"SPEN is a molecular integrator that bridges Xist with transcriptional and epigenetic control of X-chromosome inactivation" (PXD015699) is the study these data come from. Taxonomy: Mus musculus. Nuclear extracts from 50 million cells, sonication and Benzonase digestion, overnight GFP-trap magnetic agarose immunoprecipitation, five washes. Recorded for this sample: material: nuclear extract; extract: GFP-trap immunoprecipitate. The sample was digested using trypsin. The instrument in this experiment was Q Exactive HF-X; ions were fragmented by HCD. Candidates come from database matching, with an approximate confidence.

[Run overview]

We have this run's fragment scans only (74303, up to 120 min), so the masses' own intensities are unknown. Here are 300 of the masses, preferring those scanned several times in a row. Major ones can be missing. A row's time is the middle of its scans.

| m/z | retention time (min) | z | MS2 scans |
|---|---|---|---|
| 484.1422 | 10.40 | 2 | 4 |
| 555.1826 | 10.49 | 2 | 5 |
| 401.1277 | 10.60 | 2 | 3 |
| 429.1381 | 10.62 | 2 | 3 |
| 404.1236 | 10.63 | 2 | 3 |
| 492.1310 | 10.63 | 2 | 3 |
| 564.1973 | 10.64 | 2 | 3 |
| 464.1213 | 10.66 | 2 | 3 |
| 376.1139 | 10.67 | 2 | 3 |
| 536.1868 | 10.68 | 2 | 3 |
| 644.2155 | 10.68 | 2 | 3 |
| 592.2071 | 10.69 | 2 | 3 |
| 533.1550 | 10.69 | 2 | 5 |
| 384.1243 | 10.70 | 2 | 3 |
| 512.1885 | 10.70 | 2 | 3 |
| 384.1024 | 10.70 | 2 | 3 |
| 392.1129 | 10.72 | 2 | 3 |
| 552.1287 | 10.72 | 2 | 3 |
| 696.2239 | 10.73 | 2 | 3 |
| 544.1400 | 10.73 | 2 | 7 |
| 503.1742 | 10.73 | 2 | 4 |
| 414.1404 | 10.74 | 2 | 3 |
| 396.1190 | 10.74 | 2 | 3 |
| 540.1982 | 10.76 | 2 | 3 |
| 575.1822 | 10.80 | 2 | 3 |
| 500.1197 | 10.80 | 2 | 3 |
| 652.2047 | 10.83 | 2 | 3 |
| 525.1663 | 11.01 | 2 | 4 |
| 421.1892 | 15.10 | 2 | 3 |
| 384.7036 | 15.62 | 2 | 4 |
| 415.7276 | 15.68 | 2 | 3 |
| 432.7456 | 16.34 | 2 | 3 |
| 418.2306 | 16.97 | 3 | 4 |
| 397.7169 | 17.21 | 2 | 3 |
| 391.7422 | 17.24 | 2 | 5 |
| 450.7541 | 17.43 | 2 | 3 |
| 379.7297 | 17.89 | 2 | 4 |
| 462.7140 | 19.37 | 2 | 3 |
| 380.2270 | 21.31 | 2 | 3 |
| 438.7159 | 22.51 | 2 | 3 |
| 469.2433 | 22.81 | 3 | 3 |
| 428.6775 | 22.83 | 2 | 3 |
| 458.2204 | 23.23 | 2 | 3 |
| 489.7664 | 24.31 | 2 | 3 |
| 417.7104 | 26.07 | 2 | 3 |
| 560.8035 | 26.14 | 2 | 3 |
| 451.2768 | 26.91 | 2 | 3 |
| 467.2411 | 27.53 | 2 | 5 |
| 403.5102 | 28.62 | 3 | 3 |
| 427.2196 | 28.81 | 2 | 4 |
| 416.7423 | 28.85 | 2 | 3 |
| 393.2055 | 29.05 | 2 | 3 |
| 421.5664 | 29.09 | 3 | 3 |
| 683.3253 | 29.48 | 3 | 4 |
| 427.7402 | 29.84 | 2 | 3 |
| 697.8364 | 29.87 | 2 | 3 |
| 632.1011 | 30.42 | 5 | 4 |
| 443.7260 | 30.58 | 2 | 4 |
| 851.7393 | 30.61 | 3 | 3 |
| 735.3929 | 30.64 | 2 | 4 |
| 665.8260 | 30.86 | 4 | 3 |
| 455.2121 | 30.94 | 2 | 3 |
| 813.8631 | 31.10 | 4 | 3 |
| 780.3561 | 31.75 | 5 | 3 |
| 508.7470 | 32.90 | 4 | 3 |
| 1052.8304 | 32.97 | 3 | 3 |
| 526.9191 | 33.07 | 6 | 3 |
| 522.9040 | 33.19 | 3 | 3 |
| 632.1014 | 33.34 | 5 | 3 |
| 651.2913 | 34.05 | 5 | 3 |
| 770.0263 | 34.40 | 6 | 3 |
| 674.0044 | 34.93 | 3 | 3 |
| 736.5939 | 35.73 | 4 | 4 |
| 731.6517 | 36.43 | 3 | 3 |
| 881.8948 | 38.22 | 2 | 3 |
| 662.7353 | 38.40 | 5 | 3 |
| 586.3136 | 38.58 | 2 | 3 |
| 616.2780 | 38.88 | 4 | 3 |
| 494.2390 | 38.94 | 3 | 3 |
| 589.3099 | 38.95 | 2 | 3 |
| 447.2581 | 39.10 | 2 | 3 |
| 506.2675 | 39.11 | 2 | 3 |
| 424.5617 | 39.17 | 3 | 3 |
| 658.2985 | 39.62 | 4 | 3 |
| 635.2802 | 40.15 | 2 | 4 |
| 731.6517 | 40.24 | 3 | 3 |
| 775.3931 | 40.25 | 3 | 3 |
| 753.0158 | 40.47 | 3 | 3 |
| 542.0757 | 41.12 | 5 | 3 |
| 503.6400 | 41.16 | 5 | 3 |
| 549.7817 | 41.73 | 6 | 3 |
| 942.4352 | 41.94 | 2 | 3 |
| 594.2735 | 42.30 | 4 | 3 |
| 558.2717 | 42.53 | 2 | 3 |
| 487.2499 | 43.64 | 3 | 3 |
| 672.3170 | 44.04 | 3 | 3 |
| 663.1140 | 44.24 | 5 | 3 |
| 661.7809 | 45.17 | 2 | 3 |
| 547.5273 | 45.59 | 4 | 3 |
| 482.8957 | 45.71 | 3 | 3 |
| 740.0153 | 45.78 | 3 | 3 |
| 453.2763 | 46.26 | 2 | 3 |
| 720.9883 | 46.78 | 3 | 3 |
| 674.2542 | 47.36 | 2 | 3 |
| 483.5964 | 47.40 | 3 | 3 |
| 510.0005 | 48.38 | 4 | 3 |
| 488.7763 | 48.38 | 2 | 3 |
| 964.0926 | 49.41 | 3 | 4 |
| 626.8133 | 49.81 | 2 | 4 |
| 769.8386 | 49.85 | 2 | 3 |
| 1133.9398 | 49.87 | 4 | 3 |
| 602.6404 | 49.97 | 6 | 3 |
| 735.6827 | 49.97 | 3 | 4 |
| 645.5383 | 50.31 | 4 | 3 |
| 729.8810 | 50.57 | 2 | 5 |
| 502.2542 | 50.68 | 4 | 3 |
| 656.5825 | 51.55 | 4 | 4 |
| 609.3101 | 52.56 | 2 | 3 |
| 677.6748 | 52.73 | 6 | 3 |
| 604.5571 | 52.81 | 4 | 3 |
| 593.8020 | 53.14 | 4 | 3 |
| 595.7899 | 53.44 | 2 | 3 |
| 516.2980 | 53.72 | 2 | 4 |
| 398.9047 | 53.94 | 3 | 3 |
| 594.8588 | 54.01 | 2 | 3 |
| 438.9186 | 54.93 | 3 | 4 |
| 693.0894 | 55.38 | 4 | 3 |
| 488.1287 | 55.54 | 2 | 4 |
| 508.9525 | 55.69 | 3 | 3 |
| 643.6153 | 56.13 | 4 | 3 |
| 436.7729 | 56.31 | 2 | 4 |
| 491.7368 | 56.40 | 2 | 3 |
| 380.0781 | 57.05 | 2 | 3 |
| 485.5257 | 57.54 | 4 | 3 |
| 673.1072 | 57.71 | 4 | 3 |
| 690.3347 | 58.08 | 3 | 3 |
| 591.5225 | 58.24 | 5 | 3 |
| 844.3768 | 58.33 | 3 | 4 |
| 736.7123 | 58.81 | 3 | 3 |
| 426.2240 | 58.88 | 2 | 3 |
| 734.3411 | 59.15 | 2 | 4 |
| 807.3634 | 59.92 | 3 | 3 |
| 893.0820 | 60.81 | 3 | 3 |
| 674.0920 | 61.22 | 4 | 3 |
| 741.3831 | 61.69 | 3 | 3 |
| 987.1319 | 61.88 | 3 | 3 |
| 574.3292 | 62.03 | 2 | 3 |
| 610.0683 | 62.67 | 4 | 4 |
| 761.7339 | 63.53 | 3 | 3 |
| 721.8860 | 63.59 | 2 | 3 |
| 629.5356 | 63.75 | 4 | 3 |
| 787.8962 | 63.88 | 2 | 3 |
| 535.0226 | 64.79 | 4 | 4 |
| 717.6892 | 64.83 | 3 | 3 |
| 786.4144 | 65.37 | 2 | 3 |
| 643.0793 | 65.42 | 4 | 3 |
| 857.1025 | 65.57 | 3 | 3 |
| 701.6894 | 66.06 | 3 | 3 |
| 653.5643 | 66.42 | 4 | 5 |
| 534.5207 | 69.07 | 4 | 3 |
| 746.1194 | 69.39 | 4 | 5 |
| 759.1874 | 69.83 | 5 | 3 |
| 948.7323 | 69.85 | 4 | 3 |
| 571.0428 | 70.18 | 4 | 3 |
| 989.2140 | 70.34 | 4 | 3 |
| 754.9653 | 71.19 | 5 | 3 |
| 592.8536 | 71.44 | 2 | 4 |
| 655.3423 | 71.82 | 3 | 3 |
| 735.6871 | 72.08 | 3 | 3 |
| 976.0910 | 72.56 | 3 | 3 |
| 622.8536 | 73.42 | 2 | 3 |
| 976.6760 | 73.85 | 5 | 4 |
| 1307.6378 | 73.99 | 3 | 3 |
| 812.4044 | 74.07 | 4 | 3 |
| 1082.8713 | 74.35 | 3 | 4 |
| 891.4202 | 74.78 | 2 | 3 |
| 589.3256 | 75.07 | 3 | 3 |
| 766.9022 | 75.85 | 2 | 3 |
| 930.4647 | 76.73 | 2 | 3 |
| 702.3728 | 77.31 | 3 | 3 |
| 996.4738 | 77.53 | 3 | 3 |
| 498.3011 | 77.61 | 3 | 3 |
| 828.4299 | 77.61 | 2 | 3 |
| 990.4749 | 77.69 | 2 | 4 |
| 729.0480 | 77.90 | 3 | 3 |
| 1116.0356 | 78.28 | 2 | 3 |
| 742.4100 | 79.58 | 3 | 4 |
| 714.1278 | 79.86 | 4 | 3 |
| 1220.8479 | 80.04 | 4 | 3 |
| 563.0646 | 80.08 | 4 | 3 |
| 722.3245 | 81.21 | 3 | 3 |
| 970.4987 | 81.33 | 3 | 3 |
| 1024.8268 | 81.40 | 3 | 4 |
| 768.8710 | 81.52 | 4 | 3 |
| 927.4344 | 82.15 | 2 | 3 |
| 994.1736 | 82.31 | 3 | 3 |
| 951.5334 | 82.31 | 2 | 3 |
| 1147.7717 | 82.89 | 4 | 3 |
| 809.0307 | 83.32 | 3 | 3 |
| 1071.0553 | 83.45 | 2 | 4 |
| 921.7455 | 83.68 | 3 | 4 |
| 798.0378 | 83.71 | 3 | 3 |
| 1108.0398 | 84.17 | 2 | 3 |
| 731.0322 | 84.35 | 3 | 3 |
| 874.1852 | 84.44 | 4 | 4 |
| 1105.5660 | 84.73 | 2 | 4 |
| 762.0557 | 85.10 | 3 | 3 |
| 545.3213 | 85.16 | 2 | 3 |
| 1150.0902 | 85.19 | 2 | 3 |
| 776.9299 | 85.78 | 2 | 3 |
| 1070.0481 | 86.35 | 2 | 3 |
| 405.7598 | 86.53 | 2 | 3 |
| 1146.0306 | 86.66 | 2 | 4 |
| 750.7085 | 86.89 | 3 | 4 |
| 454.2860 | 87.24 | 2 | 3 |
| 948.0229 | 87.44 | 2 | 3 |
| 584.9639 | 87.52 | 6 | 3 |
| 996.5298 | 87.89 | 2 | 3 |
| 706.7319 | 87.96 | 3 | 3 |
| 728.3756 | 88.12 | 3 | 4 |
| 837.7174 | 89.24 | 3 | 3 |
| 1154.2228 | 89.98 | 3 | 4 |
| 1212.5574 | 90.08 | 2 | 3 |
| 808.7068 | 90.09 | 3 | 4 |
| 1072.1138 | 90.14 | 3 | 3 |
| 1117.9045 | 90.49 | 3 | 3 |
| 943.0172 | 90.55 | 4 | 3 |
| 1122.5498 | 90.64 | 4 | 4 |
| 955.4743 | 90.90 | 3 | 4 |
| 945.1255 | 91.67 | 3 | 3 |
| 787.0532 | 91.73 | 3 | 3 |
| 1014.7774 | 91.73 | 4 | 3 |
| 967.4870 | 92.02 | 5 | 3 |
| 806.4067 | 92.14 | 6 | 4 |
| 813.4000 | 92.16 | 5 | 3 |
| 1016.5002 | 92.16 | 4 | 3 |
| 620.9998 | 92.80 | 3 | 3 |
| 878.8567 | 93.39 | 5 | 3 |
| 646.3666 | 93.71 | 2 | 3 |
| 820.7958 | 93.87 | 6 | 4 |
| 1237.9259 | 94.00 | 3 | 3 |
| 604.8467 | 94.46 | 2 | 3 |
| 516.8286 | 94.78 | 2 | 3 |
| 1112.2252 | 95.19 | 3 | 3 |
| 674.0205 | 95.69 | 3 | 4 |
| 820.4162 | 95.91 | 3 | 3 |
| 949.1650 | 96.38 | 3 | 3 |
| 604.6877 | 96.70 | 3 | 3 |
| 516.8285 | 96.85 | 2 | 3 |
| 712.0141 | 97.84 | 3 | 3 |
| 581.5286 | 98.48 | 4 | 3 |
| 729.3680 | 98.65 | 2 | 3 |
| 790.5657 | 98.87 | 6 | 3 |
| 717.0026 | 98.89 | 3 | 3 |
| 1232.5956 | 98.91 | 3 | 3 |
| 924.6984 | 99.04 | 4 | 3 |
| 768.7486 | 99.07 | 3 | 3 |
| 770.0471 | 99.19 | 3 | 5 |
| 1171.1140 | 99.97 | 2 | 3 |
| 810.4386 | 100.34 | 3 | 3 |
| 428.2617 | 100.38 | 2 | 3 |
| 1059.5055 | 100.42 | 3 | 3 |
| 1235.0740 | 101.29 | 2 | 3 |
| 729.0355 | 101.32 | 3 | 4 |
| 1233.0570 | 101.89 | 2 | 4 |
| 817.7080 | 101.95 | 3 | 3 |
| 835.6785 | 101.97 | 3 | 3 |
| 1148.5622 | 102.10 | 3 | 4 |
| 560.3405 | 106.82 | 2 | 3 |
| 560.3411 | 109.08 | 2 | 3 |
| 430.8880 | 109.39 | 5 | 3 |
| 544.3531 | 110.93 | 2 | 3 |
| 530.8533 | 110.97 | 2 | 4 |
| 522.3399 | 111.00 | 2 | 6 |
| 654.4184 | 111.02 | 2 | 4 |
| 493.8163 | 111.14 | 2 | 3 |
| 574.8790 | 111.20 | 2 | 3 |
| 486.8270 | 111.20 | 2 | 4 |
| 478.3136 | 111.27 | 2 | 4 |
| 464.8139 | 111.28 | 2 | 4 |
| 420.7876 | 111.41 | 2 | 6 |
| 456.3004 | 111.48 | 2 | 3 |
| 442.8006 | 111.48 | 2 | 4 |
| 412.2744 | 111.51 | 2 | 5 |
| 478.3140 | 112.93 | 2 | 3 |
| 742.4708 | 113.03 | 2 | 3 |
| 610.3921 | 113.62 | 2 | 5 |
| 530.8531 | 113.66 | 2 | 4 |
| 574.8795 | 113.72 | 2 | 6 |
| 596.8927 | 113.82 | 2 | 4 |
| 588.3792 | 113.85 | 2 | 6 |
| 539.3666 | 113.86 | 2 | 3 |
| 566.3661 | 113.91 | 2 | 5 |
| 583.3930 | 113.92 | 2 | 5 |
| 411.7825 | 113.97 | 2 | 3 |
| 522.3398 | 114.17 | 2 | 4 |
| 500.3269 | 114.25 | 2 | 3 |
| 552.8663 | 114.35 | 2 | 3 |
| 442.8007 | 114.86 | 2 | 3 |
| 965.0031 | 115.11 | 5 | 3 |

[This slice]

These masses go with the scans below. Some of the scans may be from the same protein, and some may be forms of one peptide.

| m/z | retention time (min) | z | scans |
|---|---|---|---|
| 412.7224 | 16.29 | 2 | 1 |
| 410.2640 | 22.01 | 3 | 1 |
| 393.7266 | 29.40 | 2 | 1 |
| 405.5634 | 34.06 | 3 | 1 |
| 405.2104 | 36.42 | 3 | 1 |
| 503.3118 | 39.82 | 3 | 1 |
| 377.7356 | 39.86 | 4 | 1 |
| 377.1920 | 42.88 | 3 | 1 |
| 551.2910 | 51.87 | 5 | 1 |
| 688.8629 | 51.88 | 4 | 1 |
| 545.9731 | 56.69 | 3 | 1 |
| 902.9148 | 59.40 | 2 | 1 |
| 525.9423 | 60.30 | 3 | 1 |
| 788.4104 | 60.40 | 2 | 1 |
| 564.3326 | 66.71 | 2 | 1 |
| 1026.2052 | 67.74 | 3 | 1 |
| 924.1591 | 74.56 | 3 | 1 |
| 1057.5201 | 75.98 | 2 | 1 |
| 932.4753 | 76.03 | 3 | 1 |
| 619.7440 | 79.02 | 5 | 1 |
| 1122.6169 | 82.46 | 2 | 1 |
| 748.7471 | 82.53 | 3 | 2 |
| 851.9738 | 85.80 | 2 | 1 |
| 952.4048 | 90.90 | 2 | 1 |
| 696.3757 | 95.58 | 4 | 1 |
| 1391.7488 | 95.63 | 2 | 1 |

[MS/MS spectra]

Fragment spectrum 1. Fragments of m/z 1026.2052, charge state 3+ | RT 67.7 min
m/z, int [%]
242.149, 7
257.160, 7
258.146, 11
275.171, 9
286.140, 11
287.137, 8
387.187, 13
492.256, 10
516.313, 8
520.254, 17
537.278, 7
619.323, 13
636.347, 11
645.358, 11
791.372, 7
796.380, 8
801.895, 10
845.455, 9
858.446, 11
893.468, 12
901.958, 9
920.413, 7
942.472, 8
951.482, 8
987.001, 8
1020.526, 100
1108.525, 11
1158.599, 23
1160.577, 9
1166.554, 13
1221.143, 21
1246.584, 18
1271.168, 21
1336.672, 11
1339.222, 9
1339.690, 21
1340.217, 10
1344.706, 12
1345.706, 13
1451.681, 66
Leading candidate: QGTLHVGDEIREINGISVANQTVEQLQK
Chance of being right: 0.90
Lower-ranked matches: none
Annotated peaks:
int. QL: 242.149
y2-H2O: 257.160
y2-NH3: 258.146
y2: 275.171
b3: 287.137
y4: 516.313
b5-NH3: 520.254
b5: 537.278
b6-NH3: 619.323
b6: 636.347
y5: 645.358
b8-NH3: 791.372
b15-NH3(2+): 801.895
b16-NH3(2+): 858.446
b17-NH3(2+): 901.958
b9-NH3: 920.413
b18-NH3(2+): 951.482
b19-NH3(2+): 987.001
precursor-NH3(3+): 1020.526
y10: 1158.599
y22(2+): 1221.143
b25-NH3(2+): 1336.672
y24(2+): 1339.222
y12: 1344.706
y12+i: 1345.706

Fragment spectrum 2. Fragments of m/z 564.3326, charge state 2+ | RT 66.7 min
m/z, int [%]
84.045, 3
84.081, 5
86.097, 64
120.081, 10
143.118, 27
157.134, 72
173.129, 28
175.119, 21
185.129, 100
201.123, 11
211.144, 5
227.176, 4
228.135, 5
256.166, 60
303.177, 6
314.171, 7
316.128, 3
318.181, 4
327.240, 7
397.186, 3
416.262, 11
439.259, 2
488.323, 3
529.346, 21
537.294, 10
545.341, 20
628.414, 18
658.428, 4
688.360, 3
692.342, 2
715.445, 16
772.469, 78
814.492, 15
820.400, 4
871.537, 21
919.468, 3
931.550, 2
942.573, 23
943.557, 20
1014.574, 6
Leading candidate: LAEWVLIQR
Chance of being right: 0.99
Lower-ranked matches: none
Annotated peaks:
immonium E-H2O: 84.045
immonium L/I: 86.097
a2: 157.134
y1: 175.119
b2: 185.129
int. LI: 227.176
y2: 303.177
b3: 314.171
int. EW: 316.128
y3: 416.262
y4: 529.346
y5: 628.414
y6: 814.492
y8: 1014.574
Further peaks fit a co-eluting peptide: ALAVGGLGSIIR (2+, m/z 563.85): b3 256.166, y4 488.323, y5 545.341, y6 658.428, y7 715.445, y8 772.469, y9 871.537, y10 942.573

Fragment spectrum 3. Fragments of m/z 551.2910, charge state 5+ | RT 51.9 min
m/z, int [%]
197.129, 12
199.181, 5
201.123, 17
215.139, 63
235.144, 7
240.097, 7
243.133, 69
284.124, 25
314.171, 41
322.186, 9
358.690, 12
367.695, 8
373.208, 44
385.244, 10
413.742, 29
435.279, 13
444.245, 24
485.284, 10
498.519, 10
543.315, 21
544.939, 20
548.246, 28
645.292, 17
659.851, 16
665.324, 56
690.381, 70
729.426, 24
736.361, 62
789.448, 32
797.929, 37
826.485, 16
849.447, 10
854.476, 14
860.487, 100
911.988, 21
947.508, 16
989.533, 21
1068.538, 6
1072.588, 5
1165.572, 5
Leading candidate: ELGHEPVPADLGEVRTPEPPESLKR
Chance of being right: 0.90
Lower-ranked matches: none
Annotated peaks:
a2: 215.139
b2: 243.133
int. PAD: 284.124
y7(2+): 413.742
b5-H2O: 548.246
b6-H2O: 645.292
y6: 729.426
y14(2+): 797.929
y7: 826.485
y15(2+): 854.476
y16(2+): 911.988
y17(2+): 947.508
Further peaks fit a co-eluting peptide: LEAVFVAPEK (2+, m/z 551.81): b3 314.171, y3 373.208, y4 444.245, y5 543.315, y6 690.381, y7 789.448, y8 860.487, y9 989.533

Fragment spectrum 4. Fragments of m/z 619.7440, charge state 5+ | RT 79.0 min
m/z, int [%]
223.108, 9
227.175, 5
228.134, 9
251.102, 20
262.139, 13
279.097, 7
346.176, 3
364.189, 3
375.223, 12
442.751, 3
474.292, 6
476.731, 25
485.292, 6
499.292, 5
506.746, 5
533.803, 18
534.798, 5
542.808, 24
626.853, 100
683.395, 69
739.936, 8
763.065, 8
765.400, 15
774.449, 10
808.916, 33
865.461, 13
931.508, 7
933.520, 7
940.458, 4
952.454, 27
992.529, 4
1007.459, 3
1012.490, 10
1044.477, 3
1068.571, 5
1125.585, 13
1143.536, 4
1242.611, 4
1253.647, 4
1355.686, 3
Leading candidate: RRELLESISPALLSYLQGHTQEVVLDK
Chance of being right: 0.99
Lower-ranked matches: none
Annotated peaks:
int. SY-CO: 223.108
int. LL: 227.175
int. SY: 251.102
y2: 262.139
int. LSY-H2O: 346.176
int. LSY: 364.189
y3: 375.223
b7(2+): 442.751
y4: 474.292
b8(2+): 499.292
b9-H2O(2+): 533.803
b9(2+): 542.808
b11(2+): 626.853
b12(2+): 683.395
b13(2+): 739.936
y13(2+): 765.400
b14-H2O(2+): 774.449
y14(2+): 808.916
y15(2+): 865.461
y8: 931.508
y9: 1068.571
y10: 1125.585
y11: 1253.647

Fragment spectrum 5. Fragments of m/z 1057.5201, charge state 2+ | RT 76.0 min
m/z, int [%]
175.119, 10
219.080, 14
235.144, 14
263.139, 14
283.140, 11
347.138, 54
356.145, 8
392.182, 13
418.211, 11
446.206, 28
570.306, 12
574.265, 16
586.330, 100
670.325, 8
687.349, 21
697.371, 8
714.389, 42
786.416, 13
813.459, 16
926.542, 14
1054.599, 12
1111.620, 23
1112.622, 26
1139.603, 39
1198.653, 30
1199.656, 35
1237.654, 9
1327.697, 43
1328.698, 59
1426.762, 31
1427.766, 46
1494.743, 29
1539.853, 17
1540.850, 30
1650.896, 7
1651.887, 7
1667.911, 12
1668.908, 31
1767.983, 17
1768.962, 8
Leading candidate: YVELDPEEPPSLEELQAR
Chance of being right: 0.90
Lower-ranked matches: none
Annotated peaks:
y1: 175.119
a2: 235.144
b2: 263.139
b3: 392.182
y10(2+): 570.306
y10: 1139.603
y13: 1494.743

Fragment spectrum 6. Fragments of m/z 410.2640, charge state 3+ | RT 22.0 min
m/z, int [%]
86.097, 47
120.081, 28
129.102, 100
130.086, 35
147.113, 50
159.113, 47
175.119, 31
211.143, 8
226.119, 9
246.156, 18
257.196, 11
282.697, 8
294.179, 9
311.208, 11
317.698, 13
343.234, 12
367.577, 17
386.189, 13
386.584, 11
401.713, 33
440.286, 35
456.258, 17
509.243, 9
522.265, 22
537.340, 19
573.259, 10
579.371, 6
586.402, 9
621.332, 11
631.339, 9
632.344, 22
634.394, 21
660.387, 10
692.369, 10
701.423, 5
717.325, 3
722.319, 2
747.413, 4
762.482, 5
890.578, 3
Leading candidate: AGPIKKPPPPVK
Chance of being right: 0.99
Lower-ranked matches: none
Annotated peaks:
immonium L/I: 86.097
y1-H2O: 129.102
y1-NH3: 130.086
y1: 147.113
b3: 226.119
int. PPV: 294.179
y6(2+): 317.698
y3: 343.234
y10(3+): 367.577
y11(3+): 386.584
y4: 440.286
y5: 537.340
y11(2+): 579.371
y6: 634.394
y7: 762.482
y8: 890.578

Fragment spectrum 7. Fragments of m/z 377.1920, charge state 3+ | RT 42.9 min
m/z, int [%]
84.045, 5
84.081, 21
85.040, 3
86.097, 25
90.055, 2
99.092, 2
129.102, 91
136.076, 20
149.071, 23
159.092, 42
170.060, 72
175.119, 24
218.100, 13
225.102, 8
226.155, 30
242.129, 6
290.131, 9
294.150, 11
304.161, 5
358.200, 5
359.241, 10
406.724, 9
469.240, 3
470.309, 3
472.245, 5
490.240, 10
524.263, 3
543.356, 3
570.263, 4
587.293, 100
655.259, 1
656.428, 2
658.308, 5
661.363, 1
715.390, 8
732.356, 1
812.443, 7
Leading candidate: WMPKPWER
Chance of being right: 0.99
Lower-ranked matches: none
Annotated peaks:
immonium E-H2O: 84.045
immonium K-NH3: 84.081
immonium W: 159.092
y1: 175.119
int. PK: 226.155
a2: 290.131
y4(2+): 294.150
y2: 304.161
y5(2+): 358.200
y6(2+): 406.724
y7(2+): 472.245
y3: 490.240
y4-NH3: 570.263
y4: 587.293
y5: 715.390
y6: 812.443

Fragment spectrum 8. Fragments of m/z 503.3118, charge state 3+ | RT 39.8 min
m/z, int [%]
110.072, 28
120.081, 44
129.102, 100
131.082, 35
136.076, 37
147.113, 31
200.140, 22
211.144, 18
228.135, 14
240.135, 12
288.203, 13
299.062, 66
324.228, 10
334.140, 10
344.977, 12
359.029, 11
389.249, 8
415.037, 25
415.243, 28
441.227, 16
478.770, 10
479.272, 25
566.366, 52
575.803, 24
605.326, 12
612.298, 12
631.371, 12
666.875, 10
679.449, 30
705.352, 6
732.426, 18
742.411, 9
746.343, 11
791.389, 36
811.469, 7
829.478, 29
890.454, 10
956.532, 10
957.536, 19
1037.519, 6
Leading candidate: GGLKPLIPTLEKNK
Chance of being right: 0.99
Lower-ranked matches: none
Annotated peaks:
y1-H2O: 129.102
y2(2+): 131.082
y1: 147.113
a3: 200.140
b3: 228.135
int. PLI: 324.228
y3: 389.249
y7(2+): 415.243
b6: 566.366
y5: 631.371
b7: 679.449
y6: 732.426
y7-H2O: 811.469
y7: 829.478

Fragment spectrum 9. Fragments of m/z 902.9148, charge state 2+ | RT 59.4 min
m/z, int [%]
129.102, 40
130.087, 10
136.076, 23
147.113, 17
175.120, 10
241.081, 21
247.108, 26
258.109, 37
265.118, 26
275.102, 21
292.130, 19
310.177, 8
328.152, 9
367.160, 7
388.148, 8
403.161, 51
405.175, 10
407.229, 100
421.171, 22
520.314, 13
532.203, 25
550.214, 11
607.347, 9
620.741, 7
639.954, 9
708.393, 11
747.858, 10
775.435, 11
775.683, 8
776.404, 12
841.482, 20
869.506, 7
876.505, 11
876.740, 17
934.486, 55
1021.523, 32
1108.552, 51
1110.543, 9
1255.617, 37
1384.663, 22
Leading candidate: EYQEFSSPETSLPYK
Chance of being right: 0.99
Lower-ranked matches: none
Annotated peaks:
y1-H2O: 129.102
y1-NH3: 130.087
immonium Y: 136.076
y1: 147.113
int. QE: 258.109
a2: 265.118
b2-H2O: 275.102
int. YQ: 292.130
y2: 310.177
int. PET: 328.152
b3-H2O: 403.161
int. QEF: 405.175
y3: 407.229
b3: 421.171
y4: 520.314
b4-H2O: 532.203
b4: 550.214
y5: 607.347
y6: 708.393
y13-H2O(2+): 747.858
y8: 934.486
y9: 1021.523
y10: 1108.552
y11: 1255.617
y12: 1384.663

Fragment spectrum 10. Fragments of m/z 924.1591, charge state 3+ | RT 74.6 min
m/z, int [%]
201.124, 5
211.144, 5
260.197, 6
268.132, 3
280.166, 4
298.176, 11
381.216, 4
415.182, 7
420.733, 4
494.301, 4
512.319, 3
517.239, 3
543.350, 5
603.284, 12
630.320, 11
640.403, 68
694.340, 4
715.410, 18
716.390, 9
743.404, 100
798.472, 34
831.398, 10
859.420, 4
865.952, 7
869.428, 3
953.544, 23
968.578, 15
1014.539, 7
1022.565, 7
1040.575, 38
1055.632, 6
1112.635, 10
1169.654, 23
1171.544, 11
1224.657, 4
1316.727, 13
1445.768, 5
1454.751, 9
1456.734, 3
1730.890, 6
Leading candidate: SSRGELIPISPSTEFGGSGIGTPPSVLK
Chance of being right: 0.99
Lower-ranked matches: none
Annotated peaks:
int. IS: 201.124
int. IP: 211.144
y2: 260.197
int. PIS-H2O: 280.166
int. PIS: 298.176
int. PPSV: 381.216
int. PSTE: 415.182
b8(2+): 420.733
int. PPSVL: 494.301
b5: 517.239
y5: 543.350
b6: 630.320
y6: 640.403
a7: 715.410
b7: 743.404
y8: 798.472
y18(2+): 865.952
b9: 953.544
y10: 968.578
y21(2+): 1014.539
b10-H2O: 1022.565
b10: 1040.575
y12: 1112.635
y13: 1169.654
b12: 1224.657
y14: 1316.727
y15: 1445.768
b14: 1454.751
y18: 1730.890

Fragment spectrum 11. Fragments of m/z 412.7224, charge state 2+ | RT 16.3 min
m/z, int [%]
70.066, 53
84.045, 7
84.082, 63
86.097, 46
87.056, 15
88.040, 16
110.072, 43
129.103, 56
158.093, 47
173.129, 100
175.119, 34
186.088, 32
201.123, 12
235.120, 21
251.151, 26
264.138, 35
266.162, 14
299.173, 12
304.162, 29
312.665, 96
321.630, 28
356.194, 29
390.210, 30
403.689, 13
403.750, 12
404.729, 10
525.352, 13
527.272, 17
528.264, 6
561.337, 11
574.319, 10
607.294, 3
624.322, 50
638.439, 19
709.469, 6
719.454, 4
Leading candidate: SLPHSQR
Chance of being right: 0.95
Lower-ranked matches: none
Annotated peaks:
immonium P: 70.066
immonium Q-NH3: 84.045
immonium L/I: 86.097
immonium H: 110.072
y1-NH3: 158.093
a2: 173.129
y1: 175.119
b2: 201.123
int. PH: 235.120
y4(2+): 264.138
y5(2+): 312.665
y3: 390.210
y4: 527.272
y5-NH3: 607.294
y5: 624.322

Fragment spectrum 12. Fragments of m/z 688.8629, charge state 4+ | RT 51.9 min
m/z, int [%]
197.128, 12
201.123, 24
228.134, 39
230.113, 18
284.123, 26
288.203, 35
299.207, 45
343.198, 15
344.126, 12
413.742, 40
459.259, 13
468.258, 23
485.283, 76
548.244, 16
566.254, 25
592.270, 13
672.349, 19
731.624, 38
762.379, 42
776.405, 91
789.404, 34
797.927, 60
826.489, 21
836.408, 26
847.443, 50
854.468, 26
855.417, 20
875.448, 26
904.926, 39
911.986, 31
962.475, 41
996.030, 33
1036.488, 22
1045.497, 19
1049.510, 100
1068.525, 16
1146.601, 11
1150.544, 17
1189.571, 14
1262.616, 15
Same neutral mass as scan 3, at another charge and at about the same time. The peaks in common include scan 3's y7, y7(2+), y14(2+), y15(2+) and y16(2+).
Leading candidate: ELGHEPVPADLGEVRTPEPPESLKR
Chance of being right: 0.90
Lower-ranked matches: none
Annotated peaks:
int. PAD: 284.123
y7(2+): 413.742
b5-H2O: 548.244
b5: 566.254
b7: 762.379
y14-NH3(2+): 789.404
y14(2+): 797.927
y7: 826.489
y15(2+): 854.468
y16(2+): 911.986
y18(2+): 996.030
b10: 1045.497
Further peaks fit a co-eluting peptide: LGGVSSTEELDIR (2+, m/z 688.36): b3 228.134, y2 288.203, y7 875.448, y8 962.475, y9 1049.510, y12 1262.616

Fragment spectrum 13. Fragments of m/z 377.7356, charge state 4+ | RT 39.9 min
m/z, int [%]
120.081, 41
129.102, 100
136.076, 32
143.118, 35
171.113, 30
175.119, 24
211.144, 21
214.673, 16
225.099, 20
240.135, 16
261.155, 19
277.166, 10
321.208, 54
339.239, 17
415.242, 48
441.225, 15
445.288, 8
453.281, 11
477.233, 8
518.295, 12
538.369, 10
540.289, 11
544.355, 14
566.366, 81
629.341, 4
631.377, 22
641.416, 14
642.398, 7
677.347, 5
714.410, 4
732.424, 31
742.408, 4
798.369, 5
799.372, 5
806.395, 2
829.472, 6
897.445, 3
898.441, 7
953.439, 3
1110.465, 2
Same neutral mass as scan 8, at another charge and at about the same time. Recurring here: that scan's b6, y5, y6, y7 and y7(2+).
Leading candidate: GGLKPLIPTLEKNK
Chance of being right: 0.99
Lower-ranked matches: none
Annotated peaks:
y1-H2O: 129.102
y2: 261.155
y7(3+): 277.166
int. LKP: 339.239
y7(2+): 415.242
b5: 453.281
y4: 518.295
a6: 538.369
b6: 566.366
y5: 631.377
y6-H2O: 714.410
y6: 732.424
y7: 829.472

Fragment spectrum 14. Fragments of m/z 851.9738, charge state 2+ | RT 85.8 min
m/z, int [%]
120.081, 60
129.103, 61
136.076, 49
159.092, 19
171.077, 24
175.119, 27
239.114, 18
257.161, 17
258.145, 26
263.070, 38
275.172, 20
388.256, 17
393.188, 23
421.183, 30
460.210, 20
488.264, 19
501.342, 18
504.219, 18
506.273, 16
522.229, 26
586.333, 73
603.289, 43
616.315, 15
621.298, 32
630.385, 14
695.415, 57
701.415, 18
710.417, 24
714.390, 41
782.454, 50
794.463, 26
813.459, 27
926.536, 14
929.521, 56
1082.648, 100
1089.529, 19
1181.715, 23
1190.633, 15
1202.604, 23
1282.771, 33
Leading candidate: DPAHTVPELIELLQK
Chance of being right: 0.99
Lower-ranked matches: none
Annotated peaks:
y1-H2O: 129.103
y2-H2O: 257.161
y2-NH3: 258.145
y2: 275.172
y3: 388.256
a4: 393.188
b4: 421.183
y4: 501.342
b5-H2O: 504.219
int. PAHTV: 506.273
b5: 522.229
b6-H2O: 603.289
b6: 621.298
y5: 630.385
y12-H2O(2+): 701.415
y12(2+): 710.417
y14(2+): 794.463
y9: 1082.648
y10: 1181.715
b11: 1202.604
y11: 1282.771

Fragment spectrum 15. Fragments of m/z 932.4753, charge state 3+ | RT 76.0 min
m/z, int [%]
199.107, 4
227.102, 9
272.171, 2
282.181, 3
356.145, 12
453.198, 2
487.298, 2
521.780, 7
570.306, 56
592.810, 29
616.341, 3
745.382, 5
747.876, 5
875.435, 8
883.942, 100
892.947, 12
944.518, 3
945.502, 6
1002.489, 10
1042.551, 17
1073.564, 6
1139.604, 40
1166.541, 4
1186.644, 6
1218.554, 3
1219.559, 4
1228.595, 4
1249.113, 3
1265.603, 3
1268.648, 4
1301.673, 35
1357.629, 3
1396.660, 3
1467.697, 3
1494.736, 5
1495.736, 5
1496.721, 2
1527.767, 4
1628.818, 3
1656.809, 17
Relative to scan 5, the neutral mass is about 681.38 Da heavier. Shared peaks include scan 5's y10, y10(2+) and y13. Shifted by that mass: scan 5's b2 to 944.518 (b8 here), b3 to 1073.564 (b9 here).
Leading candidate: VSIPERYVELDPEEPPSLEELQAR
Chance of being right: 0.90
Lower-ranked matches: none
Annotated peaks:
int. PE-CO: 199.107
int. PE: 227.102
b3-H2O: 282.181
int. PEE: 356.145
int. PEEP: 453.198
y4: 487.298
y9(2+): 521.780
y10(2+): 570.306
y5: 616.341
y6: 745.382
y13(2+): 747.876
b8: 944.518
y8: 945.502
y9: 1042.551
b9: 1073.564
y10: 1139.604
b10: 1186.644
y11: 1268.648
b11: 1301.673
y13: 1494.736
y13+i: 1495.736
b13: 1527.767
a14: 1628.818
b14: 1656.809

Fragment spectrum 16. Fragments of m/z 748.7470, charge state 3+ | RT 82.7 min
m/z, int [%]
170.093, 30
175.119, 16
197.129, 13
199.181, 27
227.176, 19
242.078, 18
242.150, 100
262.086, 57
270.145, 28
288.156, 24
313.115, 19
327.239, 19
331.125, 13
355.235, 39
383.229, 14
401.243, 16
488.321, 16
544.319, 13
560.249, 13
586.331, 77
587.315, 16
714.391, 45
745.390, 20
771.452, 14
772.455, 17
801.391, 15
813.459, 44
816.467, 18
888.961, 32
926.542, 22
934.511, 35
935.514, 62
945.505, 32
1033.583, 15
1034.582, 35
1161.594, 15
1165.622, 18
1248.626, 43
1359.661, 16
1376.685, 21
Leading candidate: GAIILSSLLQSCDQEVVNKVK
Chance of being right: 0.90
Lower-ranked matches: none
Annotated peaks:
b3: 242.150
int. LSS-H2O: 270.145
int. LSS: 288.156
a4: 327.239
b4: 355.235
int. ILSS: 401.243
y4: 488.321
y13(2+): 745.390
y16(2+): 888.961
y17(2+): 945.505
y10: 1161.594
y11: 1248.626
y12-NH3: 1359.661
y12: 1376.685

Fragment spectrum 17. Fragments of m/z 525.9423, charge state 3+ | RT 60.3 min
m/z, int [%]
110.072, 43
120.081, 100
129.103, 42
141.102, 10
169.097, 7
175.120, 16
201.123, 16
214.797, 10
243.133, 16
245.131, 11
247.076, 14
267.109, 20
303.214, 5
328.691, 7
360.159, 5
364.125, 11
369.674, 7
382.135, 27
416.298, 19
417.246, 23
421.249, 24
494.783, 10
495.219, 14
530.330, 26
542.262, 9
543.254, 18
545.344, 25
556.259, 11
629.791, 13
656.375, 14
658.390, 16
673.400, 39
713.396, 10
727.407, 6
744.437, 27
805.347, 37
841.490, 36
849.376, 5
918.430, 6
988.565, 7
Leading candidate: REQEFDLQLLER
Chance of being right: 0.99
Lower-ranked matches: none
Annotated peaks:
immonium F: 120.081
y1: 175.120
y3: 417.246
y4: 530.330
b4: 543.254
y5: 658.390
b6: 805.347
b7: 918.430
Further peaks fit a co-eluting peptide: HEDLKDMLEFPAQELRK (4+, m/z 525.52): b2 267.109, y2 303.214, b3 382.135, y3 416.298, b4 495.219, y4 545.344, y5 673.400, y6 744.437, y7 841.490, y8 988.565

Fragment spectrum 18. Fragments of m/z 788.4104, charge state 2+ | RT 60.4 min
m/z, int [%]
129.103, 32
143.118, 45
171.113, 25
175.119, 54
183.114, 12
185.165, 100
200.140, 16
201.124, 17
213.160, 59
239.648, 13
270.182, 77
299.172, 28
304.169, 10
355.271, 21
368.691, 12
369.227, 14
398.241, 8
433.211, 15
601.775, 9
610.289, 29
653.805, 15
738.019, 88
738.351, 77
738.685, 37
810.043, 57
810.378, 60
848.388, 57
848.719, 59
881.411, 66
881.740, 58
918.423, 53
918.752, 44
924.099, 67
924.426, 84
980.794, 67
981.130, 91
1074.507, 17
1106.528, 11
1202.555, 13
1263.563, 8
Leading candidate: REQEFDLQLLER
Chance of being right: 0.60
Lower-ranked matches: none
Annotated peaks:
y1: 175.119
b7: 918.423

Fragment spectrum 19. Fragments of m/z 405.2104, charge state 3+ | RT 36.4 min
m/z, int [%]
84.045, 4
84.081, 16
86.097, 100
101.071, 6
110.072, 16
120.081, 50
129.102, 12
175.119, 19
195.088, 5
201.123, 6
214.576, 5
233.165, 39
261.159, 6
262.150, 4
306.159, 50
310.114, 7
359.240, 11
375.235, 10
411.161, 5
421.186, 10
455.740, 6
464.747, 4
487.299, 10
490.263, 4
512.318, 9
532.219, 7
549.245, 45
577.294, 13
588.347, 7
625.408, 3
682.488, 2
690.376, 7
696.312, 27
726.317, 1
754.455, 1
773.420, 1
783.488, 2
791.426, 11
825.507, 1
Leading candidate: LDGHTISDLSR
Chance of being right: 0.99
Lower-ranked matches: none
Annotated peaks:
immonium L/I: 86.097
immonium H: 110.072
y1: 175.119
a2: 201.123
y2: 262.150
int. DGH: 310.114
y3: 375.235
int. DGHT: 411.161
y8-H2O(2+): 455.740
y8(2+): 464.747
y4: 490.263
y5: 577.294
y6: 690.376
y7-H2O: 773.420
y7: 791.426

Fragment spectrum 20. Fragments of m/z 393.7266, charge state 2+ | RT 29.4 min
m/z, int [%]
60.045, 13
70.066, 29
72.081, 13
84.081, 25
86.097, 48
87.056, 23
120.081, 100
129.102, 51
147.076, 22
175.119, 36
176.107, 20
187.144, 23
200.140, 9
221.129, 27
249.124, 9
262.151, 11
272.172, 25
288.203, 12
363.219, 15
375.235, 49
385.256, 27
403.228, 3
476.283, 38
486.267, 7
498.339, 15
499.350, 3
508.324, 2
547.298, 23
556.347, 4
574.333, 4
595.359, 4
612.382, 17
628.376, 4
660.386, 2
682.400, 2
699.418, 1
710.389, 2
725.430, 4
Leading candidate: SSNILPR
Chance of being right: 0.99
Lower-ranked matches: none
Annotated peaks:
a1: 60.045
immonium P: 70.066
immonium L/I: 86.097
immonium N: 87.056
a2: 147.076
y1: 175.119
y2: 272.172
y3: 385.256
y4: 498.339
y5-NH3: 595.359
y5: 612.382
y6: 699.418

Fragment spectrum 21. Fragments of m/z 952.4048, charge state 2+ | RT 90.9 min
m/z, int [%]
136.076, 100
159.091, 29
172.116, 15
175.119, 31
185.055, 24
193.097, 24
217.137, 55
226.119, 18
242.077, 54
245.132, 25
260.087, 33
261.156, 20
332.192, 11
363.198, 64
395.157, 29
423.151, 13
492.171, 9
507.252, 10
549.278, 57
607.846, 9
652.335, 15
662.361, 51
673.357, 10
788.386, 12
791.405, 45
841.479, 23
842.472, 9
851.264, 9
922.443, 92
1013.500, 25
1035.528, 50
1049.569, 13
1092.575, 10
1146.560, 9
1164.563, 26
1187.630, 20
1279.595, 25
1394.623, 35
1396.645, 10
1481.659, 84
Leading candidate: DSGYSDDEIMELWSTR
Chance of being right: 0.99
Lower-ranked matches: none
Annotated peaks:
immonium Y: 136.076
immonium W: 159.091
y1: 175.119
b2-H2O: 185.055
int. IM-CO: 217.137
b3-H2O: 242.077
int. IM: 245.132
b3: 260.087
y3: 363.198
a4: 395.157
b4: 423.151
b5-H2O: 492.171
y4: 549.278
y5: 662.361
y6: 791.405
b8-H2O: 851.264
y7: 922.443
y8: 1035.528
y9-H2O: 1146.560
y9: 1164.563
y10: 1279.595
y11: 1394.623
y12: 1481.659

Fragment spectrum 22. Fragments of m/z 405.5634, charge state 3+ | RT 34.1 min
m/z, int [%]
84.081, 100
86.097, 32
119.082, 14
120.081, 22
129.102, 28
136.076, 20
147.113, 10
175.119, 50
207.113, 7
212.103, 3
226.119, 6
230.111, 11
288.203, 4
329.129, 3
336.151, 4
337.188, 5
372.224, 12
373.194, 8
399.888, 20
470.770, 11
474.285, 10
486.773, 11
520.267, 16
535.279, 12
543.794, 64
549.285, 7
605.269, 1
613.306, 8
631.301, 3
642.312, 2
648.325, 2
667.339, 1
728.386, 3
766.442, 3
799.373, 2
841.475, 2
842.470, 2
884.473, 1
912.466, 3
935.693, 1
Leading candidate: KNNLRDWLR
Chance of being right: 0.95
Lower-ranked matches: none
Annotated peaks:
immonium K-NH3: 84.081
immonium L/I: 86.097
y1: 175.119
b2-NH3: 226.119
y2: 288.203
precursor-NH3(3+): 399.888
y3: 474.285
y7(2+): 486.773
y8-NH3(2+): 535.279
y8(2+): 543.794
y5-NH3: 728.386
y6-NH3: 841.475

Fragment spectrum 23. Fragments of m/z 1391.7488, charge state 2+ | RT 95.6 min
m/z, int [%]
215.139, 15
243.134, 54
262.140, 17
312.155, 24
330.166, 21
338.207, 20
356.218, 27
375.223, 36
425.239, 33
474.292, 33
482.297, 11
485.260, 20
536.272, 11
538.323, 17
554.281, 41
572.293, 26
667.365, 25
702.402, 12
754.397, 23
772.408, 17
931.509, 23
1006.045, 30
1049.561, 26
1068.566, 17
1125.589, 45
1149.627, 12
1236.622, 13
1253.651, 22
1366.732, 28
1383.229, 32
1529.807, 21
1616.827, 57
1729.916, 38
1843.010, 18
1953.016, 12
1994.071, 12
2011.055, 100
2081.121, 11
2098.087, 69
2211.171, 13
Relative to scan 4, the neutral mass is about 312.20 Da lighter. The peaks in common include scan 4's y2, y3, y4, y8, y9, y10 and y11.
Leading candidate: ELLESISPALLSYLQGHTQEVVLDK
Chance of being right: 0.99
Lower-ranked matches: none
Annotated peaks:
a2: 215.139
b2: 243.134
y2: 262.140
int. LES-H2O: 312.155
int. LES: 330.166
b3-H2O: 338.207
b3: 356.218
y3: 375.223
y4: 474.292
int. PALLS: 482.297
b4: 485.260
b5-H2O: 554.281
b5: 572.293
b6-H2O: 667.365
y6: 702.402
b7-H2O: 754.397
b7: 772.408
y8: 931.509
y18(2+): 1006.045
y19(2+): 1049.561
y9: 1068.566
y10: 1125.589
y21(2+): 1149.627
y11-NH3: 1236.622
y11: 1253.651
y12: 1366.732
precursor-NH3(2+): 1383.229
y13: 1529.807
y14: 1616.827
y15: 1729.916
y16: 1843.010
b18: 1953.016
y18-NH3: 1994.071

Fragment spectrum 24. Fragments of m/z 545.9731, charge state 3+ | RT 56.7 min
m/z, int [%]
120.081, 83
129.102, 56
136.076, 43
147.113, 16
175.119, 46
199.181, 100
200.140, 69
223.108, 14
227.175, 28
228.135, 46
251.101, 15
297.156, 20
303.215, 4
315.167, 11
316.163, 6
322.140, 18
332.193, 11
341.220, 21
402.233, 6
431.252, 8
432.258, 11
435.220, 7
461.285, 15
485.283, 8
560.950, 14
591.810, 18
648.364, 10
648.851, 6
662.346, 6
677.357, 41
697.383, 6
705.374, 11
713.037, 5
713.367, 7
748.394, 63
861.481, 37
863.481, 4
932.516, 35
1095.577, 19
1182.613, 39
Leading candidate: IINISYALASEASKR
Chance of being right: 0.99
Lower-ranked matches: none
Annotated peaks:
immonium Y: 136.076
y1: 175.119
a2: 199.181
int. IN-CO: 200.140
int. SY-CO: 223.108
b2: 227.175
int. IN: 228.135
int. SY: 251.101
int. NIS-H2O: 297.156
y2: 303.215
int. NIS: 315.167
int. SYA: 322.140
b3: 341.220
y4: 461.285
y11(2+): 591.810
y6: 677.357
y13(2+): 705.374
y7: 748.394
y8: 861.481
y9: 932.516
y10: 1095.577
y11: 1182.613

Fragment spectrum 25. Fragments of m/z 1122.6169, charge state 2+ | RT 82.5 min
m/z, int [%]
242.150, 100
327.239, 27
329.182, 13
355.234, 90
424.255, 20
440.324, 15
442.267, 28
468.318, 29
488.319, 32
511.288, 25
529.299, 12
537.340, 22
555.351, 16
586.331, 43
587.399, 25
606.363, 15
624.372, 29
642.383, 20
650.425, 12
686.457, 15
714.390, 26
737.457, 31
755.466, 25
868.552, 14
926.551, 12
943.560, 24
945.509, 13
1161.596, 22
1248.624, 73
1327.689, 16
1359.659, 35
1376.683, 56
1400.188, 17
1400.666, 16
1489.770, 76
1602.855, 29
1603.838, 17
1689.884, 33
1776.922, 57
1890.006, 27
Same neutral mass as scan 16, in a different charge state and at about the same time. Recurring here: scan 16's b3, b4, y4, y10, y11, y12 and y17(2+).
Leading candidate: GAIILSSLLQSCDQEVVNKVK
Chance of being right: 0.99
Lower-ranked matches: none
Annotated peaks:
b3: 242.150
a4: 327.239
int. LQS: 329.182
b4: 355.234
a5: 440.324
int. SLLQ: 442.267
b5: 468.318
y4: 488.319
b6-H2O: 537.340
b6: 555.351
b7-H2O: 624.372
b7: 642.383
y6: 686.457
b8-H2O: 737.457
b8: 755.466
b9: 868.552
y8: 943.560
y17(2+): 945.509
y10: 1161.596
y11: 1248.624
y12-NH3: 1359.659
y12: 1376.683
y13: 1489.770
y14: 1602.855
y15: 1689.884
y16: 1776.922
y17: 1890.006

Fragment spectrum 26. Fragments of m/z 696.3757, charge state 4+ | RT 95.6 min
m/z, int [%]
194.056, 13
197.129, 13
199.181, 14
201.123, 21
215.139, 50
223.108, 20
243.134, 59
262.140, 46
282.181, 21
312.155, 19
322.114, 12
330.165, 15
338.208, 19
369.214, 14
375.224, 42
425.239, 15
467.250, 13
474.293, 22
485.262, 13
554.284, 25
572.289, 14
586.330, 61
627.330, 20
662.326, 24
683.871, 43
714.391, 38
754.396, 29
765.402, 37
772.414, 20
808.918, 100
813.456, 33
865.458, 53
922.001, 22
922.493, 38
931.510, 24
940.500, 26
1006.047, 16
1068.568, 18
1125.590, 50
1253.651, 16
Same neutral mass as scan 23, at another charge and at about the same time. Recurring here: that scan's y2, y3, y4, y8, y9, y10, y11 and y18(2+).
Leading candidate: ELLESISPALLSYLQGHTQEVVLDK
Chance of being right: 0.99
Lower-ranked matches: none
Annotated peaks:
int. SI: 201.123
a2: 215.139
b2: 243.134
y2: 262.140
int. PAL: 282.181
int. LES-H2O: 312.155
int. LES: 330.165
b3-H2O: 338.208
int. ISPA: 369.214
y3: 375.224
b4-H2O: 467.250
y4: 474.293
b4: 485.262
b5-H2O: 554.284
b5: 572.289
y11(2+): 627.330
y12(2+): 683.871
b7-H2O: 754.396
y13(2+): 765.402
b7: 772.414
y14(2+): 808.918
y15(2+): 865.458
y16(2+): 922.001
b9-H2O: 922.493
y8: 931.510
b9: 940.500
y18(2+): 1006.047
y9: 1068.568
y10: 1125.590
y11: 1253.651

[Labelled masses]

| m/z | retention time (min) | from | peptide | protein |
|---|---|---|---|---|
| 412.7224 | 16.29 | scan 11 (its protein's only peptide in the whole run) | SLPHSQR | Cherp (rests on one peptide) |
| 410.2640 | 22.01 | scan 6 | AGPIKKPPPPVK | Prrc2a |
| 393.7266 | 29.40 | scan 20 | SSNILPR | Pogz |
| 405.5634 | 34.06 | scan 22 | KNNLRDWLR | Rpl22 (or a close relative) |
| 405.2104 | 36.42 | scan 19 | LDGHTISDLSR | Mybl2 |
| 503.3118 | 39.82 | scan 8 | GGLKPLIPTLEKNK | Pum3 |
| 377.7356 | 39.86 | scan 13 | GGLKPLIPTLEKNK | Pum3 |
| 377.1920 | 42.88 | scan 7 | WMPKPWER | Prrc2a |
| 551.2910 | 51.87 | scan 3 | ELGHEPVPADLGEVRTPEPPESLKR | Mybl2 |
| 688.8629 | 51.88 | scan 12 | ELGHEPVPADLGEVRTPEPPESLKR | Mybl2 |
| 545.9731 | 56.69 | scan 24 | IINISYALASEASKR | Plekha7 (or a close relative) |
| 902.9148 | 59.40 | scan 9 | EYQEFSSPETSLPYK | Mybl2 |
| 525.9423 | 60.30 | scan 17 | REQEFDLQLLER | Plekha7 (or a close relative) |
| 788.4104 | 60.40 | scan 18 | REQEFDLQLLER (uncertain) | Plekha7 (or a close relative), if the peptide is right |
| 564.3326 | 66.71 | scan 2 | LAEWVLIQR | Pogz |
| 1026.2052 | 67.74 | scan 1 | QGTLHVGDEIREINGISVANQTVEQLQK | Cask |
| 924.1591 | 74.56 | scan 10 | SSRGELIPISPSTEFGGSGIGTPPSVLK | Mybl2 |
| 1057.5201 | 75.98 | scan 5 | YVELDPEEPPSLEELQAR | Plekha7 (or a close relative) |
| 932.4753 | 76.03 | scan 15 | VSIPERYVELDPEEPPSLEELQAR | Plekha7 (or a close relative) |
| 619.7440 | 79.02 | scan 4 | RRELLESISPALLSYLQGHTQEVVLDK | Pum3 |
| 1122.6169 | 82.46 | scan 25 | GAIILSSLLQSCDQEVVNKVK | Pum3 |
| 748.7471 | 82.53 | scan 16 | GAIILSSLLQSCDQEVVNKVK | Pum3 |
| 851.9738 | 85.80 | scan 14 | DPAHTVPELIELLQK | Pum3 |
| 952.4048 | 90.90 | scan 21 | DSGYSDDEIMELWSTR | Pogz |
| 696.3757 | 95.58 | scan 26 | ELLESISPALLSYLQGHTQEVVLDK | Pum3 |
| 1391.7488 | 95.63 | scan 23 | ELLESISPALLSYLQGHTQEVVLDK | Pum3 |

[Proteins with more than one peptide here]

- Scans 2, 20 and 21: 3 peptides of Pogo transposable element with ZNF domain (Pogz, Q8BZH4). These scans cover residues 838-844, 1027-1035 and 1192-1207 of its 1409 residues.
- Scans 3, 9, 10, 12 and 19: 4 peptides of Myb-related protein B (Mybl2, P48972). These scans cover residues 252-291 and 376-414 of its 704 residues.
- Scans 4, 8, 13, 14, 16, 23, 25 and 26: 5 peptides of Pumilio homolog 3 (Pum3, Q8BKS9). These scans cover residues 449-463, 478-504 and 598-632 of its 647 residues.
- Scans 5, 15, 17 and 24: 4 peptides of Isoform 2 of Pleckstrin homology domain-containing family A member 7 (Plekha7, Q3UIL6-2). These scans cover residues 1119-1130, 1175-1198 and 1240-1254 of its 1266 residues. Each could also come from a close relative. Scan 18 may belong here too.
- Scans 6 and 7: 2 peptides of Protein PRRC2A (Prrc2a, Q7TSC1). These scans cover residues 948-959 and 2121-2128 of its 2158 residues.